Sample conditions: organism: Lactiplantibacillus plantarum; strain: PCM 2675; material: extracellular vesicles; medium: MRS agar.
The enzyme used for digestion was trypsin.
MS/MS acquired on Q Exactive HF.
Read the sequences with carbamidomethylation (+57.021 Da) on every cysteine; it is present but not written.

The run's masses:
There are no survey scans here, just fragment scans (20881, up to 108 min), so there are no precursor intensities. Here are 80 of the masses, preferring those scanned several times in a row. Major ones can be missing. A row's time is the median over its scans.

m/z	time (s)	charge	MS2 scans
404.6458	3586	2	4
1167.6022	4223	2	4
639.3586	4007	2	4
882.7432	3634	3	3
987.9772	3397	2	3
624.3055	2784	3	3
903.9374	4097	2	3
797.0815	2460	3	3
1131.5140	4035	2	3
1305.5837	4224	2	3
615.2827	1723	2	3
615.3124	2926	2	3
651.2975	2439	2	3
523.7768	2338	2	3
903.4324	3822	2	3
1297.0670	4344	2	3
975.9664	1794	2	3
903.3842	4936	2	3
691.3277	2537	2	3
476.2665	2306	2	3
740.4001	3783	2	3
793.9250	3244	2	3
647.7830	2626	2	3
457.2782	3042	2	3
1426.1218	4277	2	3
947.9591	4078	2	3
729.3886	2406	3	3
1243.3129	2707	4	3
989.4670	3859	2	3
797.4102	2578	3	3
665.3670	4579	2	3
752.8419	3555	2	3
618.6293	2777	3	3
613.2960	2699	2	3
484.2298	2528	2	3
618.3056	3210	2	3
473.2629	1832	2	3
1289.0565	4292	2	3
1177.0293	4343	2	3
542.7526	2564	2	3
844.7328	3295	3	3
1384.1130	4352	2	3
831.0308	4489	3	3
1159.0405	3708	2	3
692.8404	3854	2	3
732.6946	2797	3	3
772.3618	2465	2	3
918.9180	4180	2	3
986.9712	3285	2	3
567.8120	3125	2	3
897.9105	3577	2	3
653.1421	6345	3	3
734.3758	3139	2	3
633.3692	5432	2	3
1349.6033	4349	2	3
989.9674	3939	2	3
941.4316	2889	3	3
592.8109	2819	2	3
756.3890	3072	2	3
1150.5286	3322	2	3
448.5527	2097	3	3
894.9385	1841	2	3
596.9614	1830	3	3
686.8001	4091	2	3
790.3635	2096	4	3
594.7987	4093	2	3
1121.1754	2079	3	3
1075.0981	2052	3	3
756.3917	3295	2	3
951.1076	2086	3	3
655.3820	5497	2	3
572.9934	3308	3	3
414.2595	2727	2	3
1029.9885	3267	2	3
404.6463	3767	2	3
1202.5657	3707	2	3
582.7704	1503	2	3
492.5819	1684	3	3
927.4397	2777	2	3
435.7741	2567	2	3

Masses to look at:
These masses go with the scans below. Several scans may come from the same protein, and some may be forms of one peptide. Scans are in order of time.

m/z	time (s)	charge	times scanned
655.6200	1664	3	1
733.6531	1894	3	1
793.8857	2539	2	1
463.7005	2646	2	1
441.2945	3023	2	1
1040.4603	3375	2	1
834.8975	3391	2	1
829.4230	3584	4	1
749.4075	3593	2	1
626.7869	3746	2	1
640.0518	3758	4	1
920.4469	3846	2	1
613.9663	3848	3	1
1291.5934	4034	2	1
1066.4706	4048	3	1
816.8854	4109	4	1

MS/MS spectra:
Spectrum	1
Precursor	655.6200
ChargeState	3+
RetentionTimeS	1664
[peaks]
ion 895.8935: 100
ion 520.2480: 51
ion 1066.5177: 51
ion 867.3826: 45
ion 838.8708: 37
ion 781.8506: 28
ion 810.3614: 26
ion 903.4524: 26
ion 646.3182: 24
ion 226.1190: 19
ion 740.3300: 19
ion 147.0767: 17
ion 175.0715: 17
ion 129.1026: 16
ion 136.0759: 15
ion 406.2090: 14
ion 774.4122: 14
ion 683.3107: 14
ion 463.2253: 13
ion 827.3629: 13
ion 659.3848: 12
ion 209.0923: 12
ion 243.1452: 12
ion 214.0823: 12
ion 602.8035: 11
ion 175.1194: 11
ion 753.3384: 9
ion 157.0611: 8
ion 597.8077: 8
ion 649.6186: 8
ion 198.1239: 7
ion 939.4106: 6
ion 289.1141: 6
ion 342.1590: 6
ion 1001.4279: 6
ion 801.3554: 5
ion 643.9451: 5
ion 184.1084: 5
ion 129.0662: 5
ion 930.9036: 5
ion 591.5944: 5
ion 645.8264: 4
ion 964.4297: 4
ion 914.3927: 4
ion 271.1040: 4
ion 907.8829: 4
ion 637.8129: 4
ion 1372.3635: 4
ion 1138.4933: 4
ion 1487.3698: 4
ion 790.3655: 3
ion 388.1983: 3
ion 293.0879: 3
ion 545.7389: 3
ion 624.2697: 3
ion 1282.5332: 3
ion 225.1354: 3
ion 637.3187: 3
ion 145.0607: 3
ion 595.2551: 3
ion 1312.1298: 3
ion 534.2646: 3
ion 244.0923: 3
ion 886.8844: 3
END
Proposed peptides:
- SSGGGGGGGRFSSSSGYGGGSSR: very strong, 99%
Labelled peaks:
- 136.0759: imm(Y)
- 145.0607: int. SG
- 147.0767: a2
- 157.0611: b2-H2O
- 175.0715: b2
- 175.1194: y1
- 214.0823: b3-H2O
- 271.1040: b4-H2O
- 289.1141: b4
- 342.1590: y7^2
- 388.1983: y4-H2O
- 406.2090: y4
- 463.2253: y5
- 520.2480: y6
- 649.6186: prec-H2O^3
- 683.3107: y7
- 740.3300: y8
- 753.3384: y16^2
- 781.8506: y17^2
- 801.3554: y18-H2O^2
- 810.3614: y18^2
- 827.3629: y9
- 838.8708: y19^2
- 867.3826: y20^2
- 886.8844: y21-H2O^2
- 895.8935: y21^2
- 914.3927: y10
- 930.9036: y22-NH3^2
- 939.4106: y22^2
- 964.4297: b12
- 1001.4279: y11
- 1138.4933: b14
- 1282.5332: b16

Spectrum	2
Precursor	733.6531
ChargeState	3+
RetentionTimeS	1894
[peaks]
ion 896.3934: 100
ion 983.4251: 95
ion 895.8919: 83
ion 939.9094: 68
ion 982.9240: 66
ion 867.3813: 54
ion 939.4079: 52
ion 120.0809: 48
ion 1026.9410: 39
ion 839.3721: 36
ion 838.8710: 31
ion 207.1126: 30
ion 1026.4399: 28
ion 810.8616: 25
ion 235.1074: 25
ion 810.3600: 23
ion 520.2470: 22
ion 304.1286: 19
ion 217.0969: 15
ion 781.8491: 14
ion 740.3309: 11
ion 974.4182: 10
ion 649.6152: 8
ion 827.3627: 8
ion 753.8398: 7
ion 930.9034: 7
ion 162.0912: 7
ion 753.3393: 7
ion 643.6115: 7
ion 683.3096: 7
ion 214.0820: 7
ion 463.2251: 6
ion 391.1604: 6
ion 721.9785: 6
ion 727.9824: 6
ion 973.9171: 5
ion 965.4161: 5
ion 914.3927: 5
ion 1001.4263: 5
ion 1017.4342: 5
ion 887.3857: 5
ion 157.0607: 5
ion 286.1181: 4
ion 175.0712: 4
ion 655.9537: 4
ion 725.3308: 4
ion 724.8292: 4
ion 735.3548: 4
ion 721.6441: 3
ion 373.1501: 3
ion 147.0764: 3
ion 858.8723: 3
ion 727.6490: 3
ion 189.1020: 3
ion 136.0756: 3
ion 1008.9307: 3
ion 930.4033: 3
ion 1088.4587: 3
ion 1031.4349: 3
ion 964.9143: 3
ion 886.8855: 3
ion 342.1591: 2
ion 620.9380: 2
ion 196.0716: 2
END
Against scan 1, the neutral mass is about 234.10 Da heavier. The peaks in common include that scan's y11, y16^2, y17^2, y18^2, y19^2, y20^2, y21^2 and y22^2.
Proposed peptides:
- FSSSGGGGGGGRFSSSSGYGGGSSR: very strong, 99%
Labelled peaks:
- 120.0809: imm(F)
- 136.0756: imm(Y)
- 147.0764: int. SS-CO
- 157.0607: int. SS-H2O
- 175.0712: int. SS
- 207.1126: a2
- 217.0969: b2-H2O
- 235.1074: b2
- 304.1286: b3-H2O
- 342.1591: y7^2
- 391.1604: b4-H2O
- 463.2251: y5
- 520.2470: y6
- 683.3096: y7
- 724.8292: y15^2
- 725.3308: y15^2 M+1
- 727.6490: prec-H2O^3
- 727.9824: prec-NH3^3
- 740.3309: y8
- 753.3393: y16^2
- 753.8398: y16^2 M+1
- 781.8491: y17^2
- 810.3600: y18^2
- 810.8616: y18^2 M+1
- 827.3627: y9
- 838.8710: y19^2
- 839.3721: y19^2 M+1
- 858.8723: y20-NH3^2
- 867.3813: y20^2
- 886.8855: y21-H2O^2
- 887.3857: y21-NH3^2
- 895.8919: y21^2
- 896.3934: y21^2 M+1
- 914.3927: y10
- 930.4033: y22-H2O^2
- 930.9034: y22-NH3^2
- 939.4079: y22^2
- 939.9094: y22^2 M+1
- 973.9171: y23-H2O^2
- 974.4182: y23-NH3^2
- 982.9240: y23^2
- 983.4251: y11-H2O
- 1001.4263: y11
- 1017.4342: y24-H2O^2
- 1026.4399: y24^2
- 1026.9410: y24^2 M+1
- 1088.4587: y12

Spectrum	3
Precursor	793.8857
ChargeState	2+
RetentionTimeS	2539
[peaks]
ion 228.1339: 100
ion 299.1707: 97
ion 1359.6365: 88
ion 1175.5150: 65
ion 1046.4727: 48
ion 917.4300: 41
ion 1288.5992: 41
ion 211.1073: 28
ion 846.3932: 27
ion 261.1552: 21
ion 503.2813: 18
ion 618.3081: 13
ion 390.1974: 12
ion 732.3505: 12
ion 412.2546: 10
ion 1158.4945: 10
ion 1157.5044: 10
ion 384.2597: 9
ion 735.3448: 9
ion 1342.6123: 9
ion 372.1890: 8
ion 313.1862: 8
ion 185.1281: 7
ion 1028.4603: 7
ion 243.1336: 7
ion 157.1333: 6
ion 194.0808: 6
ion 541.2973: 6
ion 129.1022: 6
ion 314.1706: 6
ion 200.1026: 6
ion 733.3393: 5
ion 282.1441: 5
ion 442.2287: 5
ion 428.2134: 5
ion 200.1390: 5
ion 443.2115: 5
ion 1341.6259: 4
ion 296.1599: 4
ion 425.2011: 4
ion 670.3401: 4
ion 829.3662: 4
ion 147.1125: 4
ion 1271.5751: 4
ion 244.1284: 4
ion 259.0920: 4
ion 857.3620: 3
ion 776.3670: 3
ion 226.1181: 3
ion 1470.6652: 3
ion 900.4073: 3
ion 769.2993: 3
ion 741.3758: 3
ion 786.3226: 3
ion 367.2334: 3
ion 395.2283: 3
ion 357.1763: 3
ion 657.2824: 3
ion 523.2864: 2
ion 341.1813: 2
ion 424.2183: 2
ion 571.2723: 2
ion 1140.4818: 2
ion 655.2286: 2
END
Proposed peptides:
- VQALEEANNDLENK: very strong, 99%
Labelled peaks:
- 129.1022: y1-H2O
- 147.1125: y1
- 157.1333: int. AL-CO
- 185.1281: int. AL
- 200.1026: int. QA
- 200.1390: a2
- 211.1073: b2-NH3
- 228.1339: b2
- 243.1336: int. LE
- 244.1284: y2-NH3
- 259.0920: int. EE
- 261.1552: y2
- 282.1441: b3-NH3
- 296.1599: int. ALE-H2O
- 299.1707: b3
- 313.1862: int. QAL
- 314.1706: int. ALE
- 357.1763: int. LEN
- 372.1890: y3-H2O
- 384.2597: a4
- 390.1974: y3
- 395.2283: b4-NH3
- 412.2546: b4
- 442.2287: int. QALE
- 443.2115: int. ALEE
- 503.2813: y4
- 523.2864: b5-H2O
- 541.2973: b5
- 618.3081: y5
- 670.3401: b6
- 732.3505: y6
- 735.3448: y13-H2O^2
- 741.3758: b7
- 829.3662: y7-NH3
- 846.3932: y7
- 900.4073: y8-NH3
- 917.4300: y8
- 1028.4603: y9-H2O
- 1046.4727: y9
- 1157.5044: y10-H2O
- 1158.4945: y10-NH3
- 1175.5150: y10
- 1271.5751: y11-NH3
- 1288.5992: y11
- 1341.6259: y12-H2O
- 1342.6123: y12-NH3
- 1359.6365: y12
- 1470.6652: y13-NH3

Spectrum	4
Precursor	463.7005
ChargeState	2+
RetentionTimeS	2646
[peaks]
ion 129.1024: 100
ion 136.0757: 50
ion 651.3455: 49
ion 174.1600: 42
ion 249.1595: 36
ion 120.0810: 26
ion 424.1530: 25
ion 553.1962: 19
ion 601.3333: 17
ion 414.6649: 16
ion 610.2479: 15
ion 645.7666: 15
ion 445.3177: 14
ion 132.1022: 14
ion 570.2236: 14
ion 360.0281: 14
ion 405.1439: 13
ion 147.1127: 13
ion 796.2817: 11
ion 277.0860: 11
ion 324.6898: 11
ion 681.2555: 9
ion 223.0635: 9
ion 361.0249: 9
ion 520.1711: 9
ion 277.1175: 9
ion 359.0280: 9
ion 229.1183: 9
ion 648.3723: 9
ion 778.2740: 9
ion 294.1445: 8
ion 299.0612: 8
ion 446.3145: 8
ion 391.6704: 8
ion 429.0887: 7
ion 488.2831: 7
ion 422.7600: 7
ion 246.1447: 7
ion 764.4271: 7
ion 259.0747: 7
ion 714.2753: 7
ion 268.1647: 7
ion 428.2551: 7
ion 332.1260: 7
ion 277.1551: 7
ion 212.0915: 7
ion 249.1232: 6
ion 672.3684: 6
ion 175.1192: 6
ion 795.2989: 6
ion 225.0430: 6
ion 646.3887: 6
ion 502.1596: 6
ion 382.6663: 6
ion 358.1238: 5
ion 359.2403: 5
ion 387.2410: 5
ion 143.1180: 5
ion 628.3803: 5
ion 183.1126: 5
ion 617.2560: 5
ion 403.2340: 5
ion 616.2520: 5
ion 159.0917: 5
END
Proposed peptides:
- FEM[+15.9949]EQNL: very strong, 98%
Labelled peaks:
- 120.0810: imm(F)
- 132.1022: y1
- 229.1183: y2-NH3
- 246.1447: y2
- 249.1232: a2
- 277.1175: b2
- 424.1530: b3
- 553.1962: b4
- 617.2560: b5-CH4SO
- 681.2555: b5
- 778.2740: b6-NH3
- 795.2989: b6

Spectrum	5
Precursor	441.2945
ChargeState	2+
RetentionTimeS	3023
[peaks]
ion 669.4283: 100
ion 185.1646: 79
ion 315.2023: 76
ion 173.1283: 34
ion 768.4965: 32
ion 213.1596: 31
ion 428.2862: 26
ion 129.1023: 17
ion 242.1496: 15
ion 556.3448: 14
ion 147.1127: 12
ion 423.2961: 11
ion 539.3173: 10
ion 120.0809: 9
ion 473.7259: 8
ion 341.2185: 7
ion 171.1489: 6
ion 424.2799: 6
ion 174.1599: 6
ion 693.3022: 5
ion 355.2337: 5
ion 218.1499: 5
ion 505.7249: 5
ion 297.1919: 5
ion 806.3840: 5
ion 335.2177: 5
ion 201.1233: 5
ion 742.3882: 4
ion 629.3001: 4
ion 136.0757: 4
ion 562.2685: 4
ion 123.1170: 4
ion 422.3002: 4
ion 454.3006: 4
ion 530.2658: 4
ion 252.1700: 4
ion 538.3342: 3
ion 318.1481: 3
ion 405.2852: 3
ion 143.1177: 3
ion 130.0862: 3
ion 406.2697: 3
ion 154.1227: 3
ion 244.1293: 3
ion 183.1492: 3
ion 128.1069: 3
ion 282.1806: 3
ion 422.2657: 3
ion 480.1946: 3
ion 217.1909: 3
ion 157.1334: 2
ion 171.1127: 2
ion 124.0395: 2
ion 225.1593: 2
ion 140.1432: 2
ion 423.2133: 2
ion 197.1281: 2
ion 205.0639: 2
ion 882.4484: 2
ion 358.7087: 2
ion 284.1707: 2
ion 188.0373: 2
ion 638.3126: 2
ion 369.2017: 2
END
Proposed peptides:
- IVIQLPAK: very strong, 99%
Labelled peaks:
- 129.1023: y1-H2O
- 130.0862: y1-NH3
- 147.1127: y1
- 185.1646: a2
- 201.1233: y2-NH3
- 213.1596: b2
- 218.1499: y2
- 242.1496: int. IQ
- 282.1806: int. LPA
- 297.1919: y3-H2O
- 315.2023: y3
- 335.2177: y6^2
- 341.2185: int. VIQ
- 355.2337: int. IQL
- 428.2862: y4
- 454.3006: b4
- 539.3173: y5-NH3
- 556.3448: y5
- 669.4283: y6
- 768.4965: y7

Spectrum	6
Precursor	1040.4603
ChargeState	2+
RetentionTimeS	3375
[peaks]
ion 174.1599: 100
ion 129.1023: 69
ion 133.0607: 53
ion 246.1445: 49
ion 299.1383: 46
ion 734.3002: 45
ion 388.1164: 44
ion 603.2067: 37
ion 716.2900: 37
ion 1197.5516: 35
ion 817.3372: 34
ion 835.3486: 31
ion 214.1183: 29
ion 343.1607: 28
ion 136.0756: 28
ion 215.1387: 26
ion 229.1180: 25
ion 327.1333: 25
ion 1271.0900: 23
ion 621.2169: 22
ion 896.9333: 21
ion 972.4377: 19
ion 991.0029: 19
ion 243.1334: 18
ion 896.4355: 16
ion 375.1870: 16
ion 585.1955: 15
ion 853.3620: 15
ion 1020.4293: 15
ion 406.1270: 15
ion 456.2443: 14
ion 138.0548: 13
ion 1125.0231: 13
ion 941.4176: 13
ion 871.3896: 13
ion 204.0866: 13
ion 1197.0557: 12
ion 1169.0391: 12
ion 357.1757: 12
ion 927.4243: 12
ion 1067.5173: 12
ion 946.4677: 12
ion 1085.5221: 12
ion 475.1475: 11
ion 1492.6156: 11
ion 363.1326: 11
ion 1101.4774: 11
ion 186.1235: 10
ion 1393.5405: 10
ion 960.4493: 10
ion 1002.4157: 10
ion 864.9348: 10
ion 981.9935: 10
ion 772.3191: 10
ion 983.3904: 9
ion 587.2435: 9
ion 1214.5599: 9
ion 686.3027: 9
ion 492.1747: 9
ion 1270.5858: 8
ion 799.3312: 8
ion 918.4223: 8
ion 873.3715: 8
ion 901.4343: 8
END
Proposed peptides:
- EEM[+15.9949]SQLTGQNSGDVNVEIN: very strong, 99%
Labelled peaks:
- 133.0607: y1
- 229.1180: y2-NH3
- 246.1445: y2
- 343.1607: int. NVE
- 357.1757: y3-H2O
- 363.1326: int. M[+15.9949]SQ
- 375.1870: y3
- 388.1164: b3-H2O
- 406.1270: b3
- 456.2443: y4-H2O
- 475.1475: b4-H2O
- 492.1747: int. EM[+15.9949]SQ
- 603.2067: b5-H2O
- 621.2169: b5
- 716.2900: b6-H2O
- 734.3002: b6
- 817.3372: b7-H2O
- 835.3486: b7
- 1002.4157: b9-H2O
- 1020.4293: b9
- 1393.5405: b13
- 1492.6156: b14

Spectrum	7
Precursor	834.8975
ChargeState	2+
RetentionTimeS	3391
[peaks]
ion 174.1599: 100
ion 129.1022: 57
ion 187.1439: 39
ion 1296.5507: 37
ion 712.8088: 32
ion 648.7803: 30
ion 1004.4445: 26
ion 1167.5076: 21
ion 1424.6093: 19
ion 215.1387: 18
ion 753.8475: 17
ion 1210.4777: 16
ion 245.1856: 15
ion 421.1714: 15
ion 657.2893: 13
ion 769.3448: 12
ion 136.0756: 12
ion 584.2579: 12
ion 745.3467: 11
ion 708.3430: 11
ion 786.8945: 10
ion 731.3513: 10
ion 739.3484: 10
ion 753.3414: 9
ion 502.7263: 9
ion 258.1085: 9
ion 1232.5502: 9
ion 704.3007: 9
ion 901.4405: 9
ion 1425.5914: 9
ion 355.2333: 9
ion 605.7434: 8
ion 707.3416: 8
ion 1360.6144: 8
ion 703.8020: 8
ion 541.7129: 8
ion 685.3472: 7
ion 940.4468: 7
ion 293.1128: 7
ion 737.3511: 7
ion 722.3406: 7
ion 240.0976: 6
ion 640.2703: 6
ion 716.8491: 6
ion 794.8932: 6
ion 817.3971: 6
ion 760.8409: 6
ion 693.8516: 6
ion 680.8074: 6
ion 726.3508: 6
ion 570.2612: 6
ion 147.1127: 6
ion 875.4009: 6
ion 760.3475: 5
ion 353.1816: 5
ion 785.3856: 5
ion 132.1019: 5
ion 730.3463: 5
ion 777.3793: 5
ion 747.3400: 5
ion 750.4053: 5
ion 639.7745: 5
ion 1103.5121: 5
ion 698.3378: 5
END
Proposed peptides:
- TLNDM[+15.9949]RQEYEQLI: very strong, 99%
Labelled peaks:
- 132.1019: y1
- 136.0756: imm(Y)
- 187.1439: a2
- 215.1387: b2
- 240.0976: int. QE-H2O
- 245.1856: y2
- 258.1085: int. QE
- 293.1128: int. EY
- 355.2333: y3-H2O
- 421.1714: int. QEY
- 502.7263: b8^2
- 584.2579: b9^2
- 639.7745: b10-H2O^2
- 640.2703: b10-NH3^2
- 648.7803: b10^2
- 703.8020: b11-H2O^2
- 704.3007: b11-NH3^2
- 712.8088: b11^2
- 747.3400: b6
- 760.3475: b12-H2O^2
- 760.8409: b12-NH3^2
- 769.3448: b12^2
- 875.4009: b7
- 940.4468: b8-CH4SO
- 1004.4445: b8
- 1103.5121: b9-CH4SO
- 1167.5076: b9
- 1232.5502: b10-CH4SO
- 1296.5507: b10
- 1360.6144: b11-CH4SO
- 1424.6093: b11

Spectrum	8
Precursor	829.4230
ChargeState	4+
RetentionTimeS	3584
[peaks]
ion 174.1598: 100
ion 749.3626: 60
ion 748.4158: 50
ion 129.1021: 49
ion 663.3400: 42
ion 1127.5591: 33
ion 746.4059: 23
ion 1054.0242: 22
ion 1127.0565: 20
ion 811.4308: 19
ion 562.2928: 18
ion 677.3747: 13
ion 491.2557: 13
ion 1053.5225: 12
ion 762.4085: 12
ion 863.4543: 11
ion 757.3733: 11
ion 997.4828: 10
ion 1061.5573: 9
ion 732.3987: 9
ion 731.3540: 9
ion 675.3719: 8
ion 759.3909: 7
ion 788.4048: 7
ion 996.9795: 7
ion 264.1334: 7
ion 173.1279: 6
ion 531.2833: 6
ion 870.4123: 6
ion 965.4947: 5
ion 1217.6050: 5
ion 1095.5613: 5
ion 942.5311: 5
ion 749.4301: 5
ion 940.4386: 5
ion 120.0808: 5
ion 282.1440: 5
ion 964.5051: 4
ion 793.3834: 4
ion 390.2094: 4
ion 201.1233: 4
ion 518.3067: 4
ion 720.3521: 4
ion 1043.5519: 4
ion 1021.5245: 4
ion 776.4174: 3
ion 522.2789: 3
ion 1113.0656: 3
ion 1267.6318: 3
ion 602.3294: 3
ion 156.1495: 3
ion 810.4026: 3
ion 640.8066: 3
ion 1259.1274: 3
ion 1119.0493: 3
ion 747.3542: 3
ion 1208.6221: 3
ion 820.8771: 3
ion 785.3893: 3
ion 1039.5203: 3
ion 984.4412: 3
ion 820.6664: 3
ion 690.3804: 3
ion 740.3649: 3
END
Proposed peptides:
- VTM[+15.9949]TLGHNPANQFVESHLLFPTTVTATNTR picked at isotope +1: very strong, 99%
Labelled peaks:
- 120.0808: imm(F)
- 173.1279: a2
- 201.1233: b2
- 390.2094: y3
- 491.2557: y4
- 522.2789: y10-H2O^2
- 531.2833: y10^2
- 562.2928: b5
- 640.8066: b12^2
- 663.3400: y6
- 759.3909: y20^3
- 762.4085: y7
- 863.4543: y8
- 870.4123: b8
- 940.4386: b17^2
- 964.5051: y9
- 996.9795: b18^2
- 997.4828: b18^2 M+1
- 1043.5519: y10-H2O
- 1053.5225: b19^2
- 1054.0242: b19^2 M+1
- 1061.5573: y10
- 1127.0565: b20^2
- 1127.5591: b20^2 M+1
- 1208.6221: y11
- 1267.6318: b23-H2O^2

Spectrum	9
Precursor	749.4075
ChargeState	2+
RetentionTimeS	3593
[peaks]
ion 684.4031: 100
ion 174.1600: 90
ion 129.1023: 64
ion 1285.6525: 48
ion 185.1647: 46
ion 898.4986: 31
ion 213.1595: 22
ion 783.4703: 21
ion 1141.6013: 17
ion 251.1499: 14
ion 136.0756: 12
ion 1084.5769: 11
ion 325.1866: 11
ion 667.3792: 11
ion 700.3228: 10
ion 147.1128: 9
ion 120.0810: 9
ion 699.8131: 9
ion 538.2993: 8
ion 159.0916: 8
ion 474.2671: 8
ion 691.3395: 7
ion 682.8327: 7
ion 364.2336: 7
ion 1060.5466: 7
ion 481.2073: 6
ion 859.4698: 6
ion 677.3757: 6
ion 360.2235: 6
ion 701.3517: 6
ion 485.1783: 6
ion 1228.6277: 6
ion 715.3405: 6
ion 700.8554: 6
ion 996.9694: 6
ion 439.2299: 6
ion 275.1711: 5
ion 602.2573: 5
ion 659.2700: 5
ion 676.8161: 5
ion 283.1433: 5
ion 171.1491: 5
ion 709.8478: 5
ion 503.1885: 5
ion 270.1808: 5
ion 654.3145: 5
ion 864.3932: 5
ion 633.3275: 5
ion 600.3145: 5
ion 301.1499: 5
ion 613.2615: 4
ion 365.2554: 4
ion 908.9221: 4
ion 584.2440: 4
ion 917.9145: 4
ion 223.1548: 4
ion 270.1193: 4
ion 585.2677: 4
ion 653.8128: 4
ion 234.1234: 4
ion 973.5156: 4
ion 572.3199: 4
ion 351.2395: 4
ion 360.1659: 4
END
Proposed peptides:
- VIGSGWDVPLNNVK: very strong, 99%
Labelled peaks:
- 129.1023: y1-H2O
- 147.1128: y1
- 159.0916: imm(W)
- 185.1647: a2
- 213.1595: b2
- 270.1808: b3
- 325.1866: int. PLN
- 360.2235: y3
- 439.2299: int. PLNN
- 474.2671: y4
- 538.2993: int. PLNNV
- 572.3199: a6
- 600.3145: b6
- 667.3792: y6-NH3
- 684.4031: y6
- 715.3405: b7
- 783.4703: y7
- 898.4986: y8
- 1084.5769: y9
- 1141.6013: y10
- 1228.6277: y11
- 1285.6525: y12

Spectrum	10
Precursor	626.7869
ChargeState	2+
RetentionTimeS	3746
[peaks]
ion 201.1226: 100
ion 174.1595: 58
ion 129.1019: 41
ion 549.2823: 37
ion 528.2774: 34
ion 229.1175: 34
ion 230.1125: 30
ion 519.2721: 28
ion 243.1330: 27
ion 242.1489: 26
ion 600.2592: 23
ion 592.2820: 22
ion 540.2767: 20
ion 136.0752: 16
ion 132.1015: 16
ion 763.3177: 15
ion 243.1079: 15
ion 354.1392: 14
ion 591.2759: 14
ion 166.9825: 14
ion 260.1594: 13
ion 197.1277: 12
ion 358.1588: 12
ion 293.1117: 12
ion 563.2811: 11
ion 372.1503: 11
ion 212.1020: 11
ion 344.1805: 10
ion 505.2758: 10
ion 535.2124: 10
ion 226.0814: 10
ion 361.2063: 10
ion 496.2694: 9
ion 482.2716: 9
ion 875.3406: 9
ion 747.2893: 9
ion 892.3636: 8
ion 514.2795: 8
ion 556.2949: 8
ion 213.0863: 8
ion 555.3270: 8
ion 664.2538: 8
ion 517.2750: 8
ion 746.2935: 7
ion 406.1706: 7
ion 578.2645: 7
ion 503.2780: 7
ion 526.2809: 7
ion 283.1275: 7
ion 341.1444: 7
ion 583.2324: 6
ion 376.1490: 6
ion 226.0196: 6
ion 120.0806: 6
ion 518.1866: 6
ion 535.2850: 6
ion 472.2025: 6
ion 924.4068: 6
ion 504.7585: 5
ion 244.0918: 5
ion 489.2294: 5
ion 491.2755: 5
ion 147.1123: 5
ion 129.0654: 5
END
Proposed peptides:
- DIENQYETQI: very strong, 99%
Labelled peaks:
- 132.1015: y1
- 136.0752: imm(Y)
- 201.1226: a2
- 229.1175: b2
- 242.1489: y2-H2O
- 243.1330: y2-NH3
- 260.1594: y2
- 344.1805: y3-NH3
- 354.1392: int. ENQ-H2O
- 358.1588: b3
- 361.2063: y3
- 372.1503: int. ENQ
- 406.1706: int. NQY
- 472.2025: b4
- 535.2124: int. ENQY
- 583.2324: b5-NH3
- 600.2592: b5
- 746.2935: b6-NH3
- 763.3177: b6
- 875.3406: b7-NH3
- 892.3636: b7

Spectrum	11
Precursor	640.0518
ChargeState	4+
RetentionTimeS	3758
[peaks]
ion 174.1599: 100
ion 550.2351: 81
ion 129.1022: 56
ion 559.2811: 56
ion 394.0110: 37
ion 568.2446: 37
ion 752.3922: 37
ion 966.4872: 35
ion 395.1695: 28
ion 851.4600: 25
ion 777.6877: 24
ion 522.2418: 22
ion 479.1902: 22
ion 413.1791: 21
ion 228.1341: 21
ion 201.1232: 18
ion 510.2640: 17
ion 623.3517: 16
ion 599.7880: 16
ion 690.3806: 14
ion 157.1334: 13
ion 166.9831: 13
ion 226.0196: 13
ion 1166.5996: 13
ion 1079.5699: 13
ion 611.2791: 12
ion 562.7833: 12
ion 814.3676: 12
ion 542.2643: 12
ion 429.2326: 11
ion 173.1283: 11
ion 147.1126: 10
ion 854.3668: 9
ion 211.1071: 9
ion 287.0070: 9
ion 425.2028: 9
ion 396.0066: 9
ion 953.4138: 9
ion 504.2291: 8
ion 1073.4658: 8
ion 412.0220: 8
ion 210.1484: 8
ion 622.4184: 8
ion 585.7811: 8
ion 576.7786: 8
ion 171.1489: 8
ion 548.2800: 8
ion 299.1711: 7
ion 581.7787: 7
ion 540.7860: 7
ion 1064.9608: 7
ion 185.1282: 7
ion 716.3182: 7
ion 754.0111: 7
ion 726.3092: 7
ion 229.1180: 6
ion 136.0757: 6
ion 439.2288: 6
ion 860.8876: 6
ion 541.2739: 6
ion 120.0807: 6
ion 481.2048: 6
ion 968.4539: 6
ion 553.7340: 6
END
Proposed peptides:
- VQALEEANNDLENKIQDWYDK with a sodium ion in place of a proton (+21.982 Da) (unlocalised): weak, 40%
Labelled peaks:
- 129.1022: y1-H2O
- 136.0757: imm(Y)
- 147.1126: y1
- 211.1071: b2-NH3
- 228.1341: b2
- 299.1711: b3
- 425.2028: y3
- 548.2800: y8^2
- 611.2791: y4
- 726.3092: y5
- 854.3668: y6
- 1064.9608: y17-NH3^2
- 1073.4658: y17^2

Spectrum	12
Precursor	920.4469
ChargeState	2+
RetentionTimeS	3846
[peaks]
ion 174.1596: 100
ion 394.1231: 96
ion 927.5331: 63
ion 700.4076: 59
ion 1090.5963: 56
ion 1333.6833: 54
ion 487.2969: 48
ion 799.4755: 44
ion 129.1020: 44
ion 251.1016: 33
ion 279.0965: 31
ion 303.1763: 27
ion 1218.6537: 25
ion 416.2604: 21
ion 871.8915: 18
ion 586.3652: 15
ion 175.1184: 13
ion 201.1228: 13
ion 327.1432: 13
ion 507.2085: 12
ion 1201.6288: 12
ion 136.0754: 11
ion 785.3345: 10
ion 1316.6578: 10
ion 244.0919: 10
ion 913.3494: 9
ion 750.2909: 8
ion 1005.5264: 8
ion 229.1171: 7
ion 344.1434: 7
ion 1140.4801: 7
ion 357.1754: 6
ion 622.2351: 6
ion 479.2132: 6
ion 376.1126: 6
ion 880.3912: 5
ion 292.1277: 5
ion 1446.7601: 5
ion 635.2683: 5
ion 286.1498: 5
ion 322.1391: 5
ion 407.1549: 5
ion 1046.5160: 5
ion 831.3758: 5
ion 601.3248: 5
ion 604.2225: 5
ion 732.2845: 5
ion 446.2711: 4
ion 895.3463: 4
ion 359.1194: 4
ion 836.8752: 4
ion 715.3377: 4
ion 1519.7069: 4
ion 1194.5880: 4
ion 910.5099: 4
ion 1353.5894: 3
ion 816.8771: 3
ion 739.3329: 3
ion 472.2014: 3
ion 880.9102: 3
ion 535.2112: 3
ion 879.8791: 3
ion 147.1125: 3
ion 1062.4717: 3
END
Proposed peptides:
- DYDIDQYQVNVAIQR: very strong, 99%
Labelled peaks:
- 136.0754: imm(Y)
- 175.1184: y1
- 201.1228: int. DI-CO
- 229.1171: int. DI
- 244.0919: int. DQ
- 251.1016: a2
- 279.0965: b2
- 286.1498: y2-NH3
- 292.1277: int. QY
- 303.1763: y2
- 344.1434: int. DID
- 357.1754: int. IDQ
- 376.1126: b3-H2O
- 394.1231: b3
- 407.1549: int. DQY
- 416.2604: y3
- 472.2014: int. DIDQ
- 479.2132: a4
- 487.2969: y4
- 507.2085: b4
- 535.2112: int. DQYQ
- 586.3652: y5
- 604.2225: b5-H2O
- 622.2351: b5
- 700.4076: y6
- 732.2845: b6-H2O
- 750.2909: b6
- 799.4755: y7
- 895.3463: b7-H2O
- 910.5099: y8-NH3
- 913.3494: b7
- 927.5331: y8
- 1090.5963: y9
- 1140.4801: b9
- 1201.6288: y10-NH3
- 1218.6537: y10
- 1316.6578: y11-NH3
- 1333.6833: y11
- 1353.5894: b11
- 1446.7601: y12
- 1519.7069: b13-H2O

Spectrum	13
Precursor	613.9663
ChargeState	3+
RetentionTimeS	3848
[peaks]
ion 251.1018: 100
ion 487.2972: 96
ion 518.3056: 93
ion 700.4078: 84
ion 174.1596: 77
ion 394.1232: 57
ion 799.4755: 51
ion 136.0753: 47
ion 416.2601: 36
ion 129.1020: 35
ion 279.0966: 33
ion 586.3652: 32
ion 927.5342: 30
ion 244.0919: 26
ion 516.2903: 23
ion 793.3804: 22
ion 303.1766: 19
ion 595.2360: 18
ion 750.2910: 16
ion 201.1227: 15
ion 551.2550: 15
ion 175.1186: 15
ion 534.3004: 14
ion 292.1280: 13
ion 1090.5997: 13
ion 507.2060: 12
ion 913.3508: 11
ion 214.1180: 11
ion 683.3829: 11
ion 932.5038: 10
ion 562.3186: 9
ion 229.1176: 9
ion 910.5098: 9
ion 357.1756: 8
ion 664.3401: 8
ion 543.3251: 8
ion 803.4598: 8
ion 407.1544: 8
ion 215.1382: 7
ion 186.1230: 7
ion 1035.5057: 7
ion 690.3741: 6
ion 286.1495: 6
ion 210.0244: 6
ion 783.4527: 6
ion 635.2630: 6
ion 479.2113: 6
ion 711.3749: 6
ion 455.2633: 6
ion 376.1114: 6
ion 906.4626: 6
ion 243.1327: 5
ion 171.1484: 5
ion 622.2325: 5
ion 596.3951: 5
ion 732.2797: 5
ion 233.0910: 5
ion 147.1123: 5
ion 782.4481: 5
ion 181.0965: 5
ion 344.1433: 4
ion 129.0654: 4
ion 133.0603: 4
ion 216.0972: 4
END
The same neutral mass as scan 12, at another charge and at about the same time. The peaks in common include scan 12's y2, y3, y4, y5, y6, y7, y8 and y9.
Proposed peptides:
- DYDIDQYQVNVAIQR: very strong, 99%
Labelled peaks:
- 136.0753: imm(Y)
- 175.1186: y1
- 186.1230: int. VN-CO
- 201.1227: int. DI-CO
- 214.1180: int. VN
- 216.0972: int. DQ-CO
- 229.1176: int. DI
- 244.0919: int. DQ
- 251.1018: a2
- 279.0966: b2
- 286.1495: y2-NH3
- 292.1280: int. QY
- 303.1766: y2
- 344.1433: int. DID
- 357.1756: int. IDQ
- 376.1114: b3-H2O
- 394.1232: b3
- 407.1544: int. DQY
- 416.2601: y3
- 479.2113: a4
- 487.2972: y4
- 507.2060: b4
- 586.3652: y5
- 622.2325: b5
- 683.3829: y6-NH3
- 700.4078: y6
- 732.2797: b6-H2O
- 750.2910: b6
- 782.4481: y7-NH3
- 799.4755: y7
- 910.5098: y8-NH3
- 913.3508: b7
- 927.5342: y8
- 1090.5997: y9

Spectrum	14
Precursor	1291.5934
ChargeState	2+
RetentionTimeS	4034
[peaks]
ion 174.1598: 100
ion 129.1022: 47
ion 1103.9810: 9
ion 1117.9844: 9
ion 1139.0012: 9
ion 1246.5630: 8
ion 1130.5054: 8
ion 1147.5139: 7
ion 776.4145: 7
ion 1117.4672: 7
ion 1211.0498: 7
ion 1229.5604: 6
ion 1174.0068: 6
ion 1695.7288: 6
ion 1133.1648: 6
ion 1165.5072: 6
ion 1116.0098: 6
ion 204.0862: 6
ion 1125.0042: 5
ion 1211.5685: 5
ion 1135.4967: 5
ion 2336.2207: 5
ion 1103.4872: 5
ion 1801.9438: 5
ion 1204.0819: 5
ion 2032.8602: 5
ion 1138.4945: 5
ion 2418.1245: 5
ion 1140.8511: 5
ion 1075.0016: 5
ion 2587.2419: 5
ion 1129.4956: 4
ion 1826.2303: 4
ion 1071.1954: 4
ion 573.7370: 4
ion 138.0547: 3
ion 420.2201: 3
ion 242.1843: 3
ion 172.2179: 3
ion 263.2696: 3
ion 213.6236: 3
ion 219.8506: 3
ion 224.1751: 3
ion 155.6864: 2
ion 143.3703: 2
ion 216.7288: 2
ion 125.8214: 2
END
Proposed peptides: unknown

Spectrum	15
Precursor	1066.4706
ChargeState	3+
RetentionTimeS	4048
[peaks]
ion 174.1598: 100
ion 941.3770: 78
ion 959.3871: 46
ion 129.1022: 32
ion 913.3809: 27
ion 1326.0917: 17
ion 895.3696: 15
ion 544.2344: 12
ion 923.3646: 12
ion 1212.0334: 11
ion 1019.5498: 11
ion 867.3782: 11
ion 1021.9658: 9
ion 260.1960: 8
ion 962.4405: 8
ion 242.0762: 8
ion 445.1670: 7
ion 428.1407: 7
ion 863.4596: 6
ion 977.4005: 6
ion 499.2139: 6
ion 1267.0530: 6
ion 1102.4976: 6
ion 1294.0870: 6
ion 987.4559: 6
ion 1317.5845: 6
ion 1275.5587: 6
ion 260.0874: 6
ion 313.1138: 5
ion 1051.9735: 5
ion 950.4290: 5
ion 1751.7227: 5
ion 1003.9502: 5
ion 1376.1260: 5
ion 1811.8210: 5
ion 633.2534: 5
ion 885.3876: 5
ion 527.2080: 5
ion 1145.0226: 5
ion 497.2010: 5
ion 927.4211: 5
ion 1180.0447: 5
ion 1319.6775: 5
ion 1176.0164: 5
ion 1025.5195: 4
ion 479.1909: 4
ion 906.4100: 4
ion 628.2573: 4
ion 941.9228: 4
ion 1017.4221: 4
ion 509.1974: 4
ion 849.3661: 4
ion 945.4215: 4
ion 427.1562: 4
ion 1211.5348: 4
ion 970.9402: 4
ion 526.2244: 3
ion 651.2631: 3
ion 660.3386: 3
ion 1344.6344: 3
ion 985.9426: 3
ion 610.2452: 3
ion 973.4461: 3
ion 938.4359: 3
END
Proposed peptides:
- DGSANVTQAM[+15.9949]TYQFDDDYHGVFNVQDLK picked at isotope +3: strong, 90%
Labelled peaks:
- 129.1022: y1-H2O
- 242.0762: b3-H2O
- 260.0874: b3
- 260.1960: y2
- 313.1138: b4-H2O
- 427.1562: b5-H2O
- 428.1407: b5-NH3
- 445.1670: b5
- 526.2244: b6-H2O
- 527.2080: b6-NH3
- 544.2344: b6
- 628.2573: b7-NH3
- 660.3386: y11^2
- 863.4596: y7
- 906.4100: y15^2
- 1019.5498: y9
- 1051.9735: y17^2
- 1102.4976: y18^2
- 1176.0164: y19^2
- 1211.5348: y20^2
- 1212.0334: y20^2 M+1
- 1267.0530: y21-NH3^2
- 1275.5587: y21^2
- 1294.0870: y22-CH4SO^2
- 1317.5845: y22-NH3^2
- 1319.6775: y11
- 1326.0917: y22^2
- 1811.8210: y15

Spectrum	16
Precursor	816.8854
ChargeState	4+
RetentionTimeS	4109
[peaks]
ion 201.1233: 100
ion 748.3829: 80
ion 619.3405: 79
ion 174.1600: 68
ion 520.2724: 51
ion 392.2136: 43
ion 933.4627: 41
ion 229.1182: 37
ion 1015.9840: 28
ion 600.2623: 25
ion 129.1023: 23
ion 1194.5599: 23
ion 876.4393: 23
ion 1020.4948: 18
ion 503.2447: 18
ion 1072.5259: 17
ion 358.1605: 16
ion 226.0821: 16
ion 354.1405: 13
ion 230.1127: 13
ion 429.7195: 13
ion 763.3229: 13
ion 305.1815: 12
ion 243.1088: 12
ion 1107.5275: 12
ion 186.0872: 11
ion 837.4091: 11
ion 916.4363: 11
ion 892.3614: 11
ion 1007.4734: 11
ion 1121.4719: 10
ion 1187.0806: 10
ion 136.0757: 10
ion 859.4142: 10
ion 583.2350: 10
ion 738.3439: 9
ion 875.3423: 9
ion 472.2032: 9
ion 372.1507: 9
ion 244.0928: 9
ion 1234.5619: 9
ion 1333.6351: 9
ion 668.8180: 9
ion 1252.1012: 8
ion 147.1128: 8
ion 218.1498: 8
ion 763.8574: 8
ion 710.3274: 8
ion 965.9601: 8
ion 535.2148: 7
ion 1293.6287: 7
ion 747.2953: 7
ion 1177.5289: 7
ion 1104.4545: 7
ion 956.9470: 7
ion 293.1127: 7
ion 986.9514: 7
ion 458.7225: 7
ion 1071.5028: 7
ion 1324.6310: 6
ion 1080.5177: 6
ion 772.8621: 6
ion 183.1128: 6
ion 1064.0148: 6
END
Against scan 10, this peptide measures about 2011.95 Da heavier. Recurring here: that scan's b2, b3, b4, b5, b6 and b7.
Proposed peptides:
- DIENQYETQITQIEHEVSSSGQEVQSSAK: very strong, 99%
Labelled peaks:
- 129.1023: y1-H2O
- 136.0757: imm(Y)
- 147.1128: y1
- 186.0872: int. GQ
- 201.1233: a2
- 218.1498: y2
- 226.0821: int. EN-H2O
- 229.1182: b2
- 230.1127: int. TQ
- 243.1088: int. NQ
- 244.0928: int. EN
- 293.1127: int. YE
- 305.1815: y3
- 354.1405: int. ENQ-H2O
- 358.1605: b3
- 372.1507: int. ENQ
- 392.2136: y4
- 429.7195: y8-H2O^2
- 458.7225: y9-NH3^2
- 472.2032: b4
- 503.2447: y5-NH3
- 520.2724: y5
- 535.2148: int. ENQY
- 583.2350: b5-NH3
- 600.2623: b5
- 619.3405: y6
- 748.3829: y7
- 763.3229: b6
- 859.4142: y8-NH3
- 875.3423: b7-NH3
- 876.4393: y8
- 892.3614: b7
- 916.4363: y9-NH3
- 933.4627: y9
- 956.9470: y18-NH3^2
- 1007.4734: y19-NH3^2
- 1015.9840: y19^2
- 1020.4948: y10
- 1064.0148: y20-NH3^2
- 1072.5259: y20^2
- 1104.4545: b9-NH3
- 1107.5275: y11
- 1121.4719: b9
- 1177.5289: y12-NH3
- 1187.0806: y22^2
- 1194.5599: y12
- 1234.5619: b10
- 1293.6287: y13

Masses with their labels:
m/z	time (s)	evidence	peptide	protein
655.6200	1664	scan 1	SSGGGGGGGRFSSSSGYGGGSSR	KRT9 of Homo sapiens (or a close relative), a contaminant
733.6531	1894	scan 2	FSSSGGGGGGGRFSSSSGYGGGSSR	KRT9 of Homo sapiens (or a close relative), a contaminant
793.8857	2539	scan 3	VQALEEANNDLENK	KRT9 of Homo sapiens (or a close relative), a contaminant
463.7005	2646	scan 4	FEM[+15.9949]EQNL	KRT9 of Homo sapiens (or a close relative), a contaminant
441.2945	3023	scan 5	IVIQLPAK	Integral membrane protein (A0A162F3X7)
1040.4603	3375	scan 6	EEM[+15.9949]SQLTGQNSGDVNVEIN	KRT9 of Homo sapiens (or a close relative), a contaminant
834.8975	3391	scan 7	TLNDM[+15.9949]RQEYEQLI	KRT9 of Homo sapiens (or a close relative), a contaminant
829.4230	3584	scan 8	VTM[+15.9949]TLGHNPANQFVESHLLFPTTVTATNTR picked at isotope +1	Integral membrane protein (A0A162F3X7)
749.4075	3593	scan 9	VIGSGWDVPLNNVK	Integral membrane protein (A0A162F3X7)
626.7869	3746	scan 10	DIENQYETQI	KRT9 of Homo sapiens (or a close relative), a contaminant
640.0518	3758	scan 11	VQALEEANNDLENKIQDWYDK plus a sodium ion in place of a proton (+21.982 Da), site not determined (only a guess)	KRT9 of Homo sapiens (or a close relative), a contaminant, if the peptide is right
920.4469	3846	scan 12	DYDIDQYQVNVAIQR	Integral membrane protein (A0A162F3X7)
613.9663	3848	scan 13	DYDIDQYQVNVAIQR	Integral membrane protein (A0A162F3X7)
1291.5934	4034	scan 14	not assigned	-
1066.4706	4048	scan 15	DGSANVTQAM[+15.9949]TYQFDDDYHGVFNVQDLK picked at isotope +3	Integral membrane protein (A0A162F3X7)
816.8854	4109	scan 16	DIENQYETQITQIEHEVSSSGQEVQSSAK	KRT9 of Homo sapiens (or a close relative), a contaminant

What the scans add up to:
- Scans 1, 2, 3, 4, 6, 7, 10 and 16: 8 peptides of Keratin, type I cytoskeletal 9 (KRT9, P35527, Homo sapiens), a common contaminant. These scans cover residues 35-59, 171-184, 243-249, 294-312, 322-334 and 340-368 of its 623 residues. Scan 11 may belong here too.
- Scans 5, 8, 9, 12, 13 and 15: 5 peptides of Integral membrane protein (Lp19_0086, A0A162F3X7, Lactiplantibacillus plantarum). These scans cover residues 63-105, 186-207 and 233-262 of its 641 residues.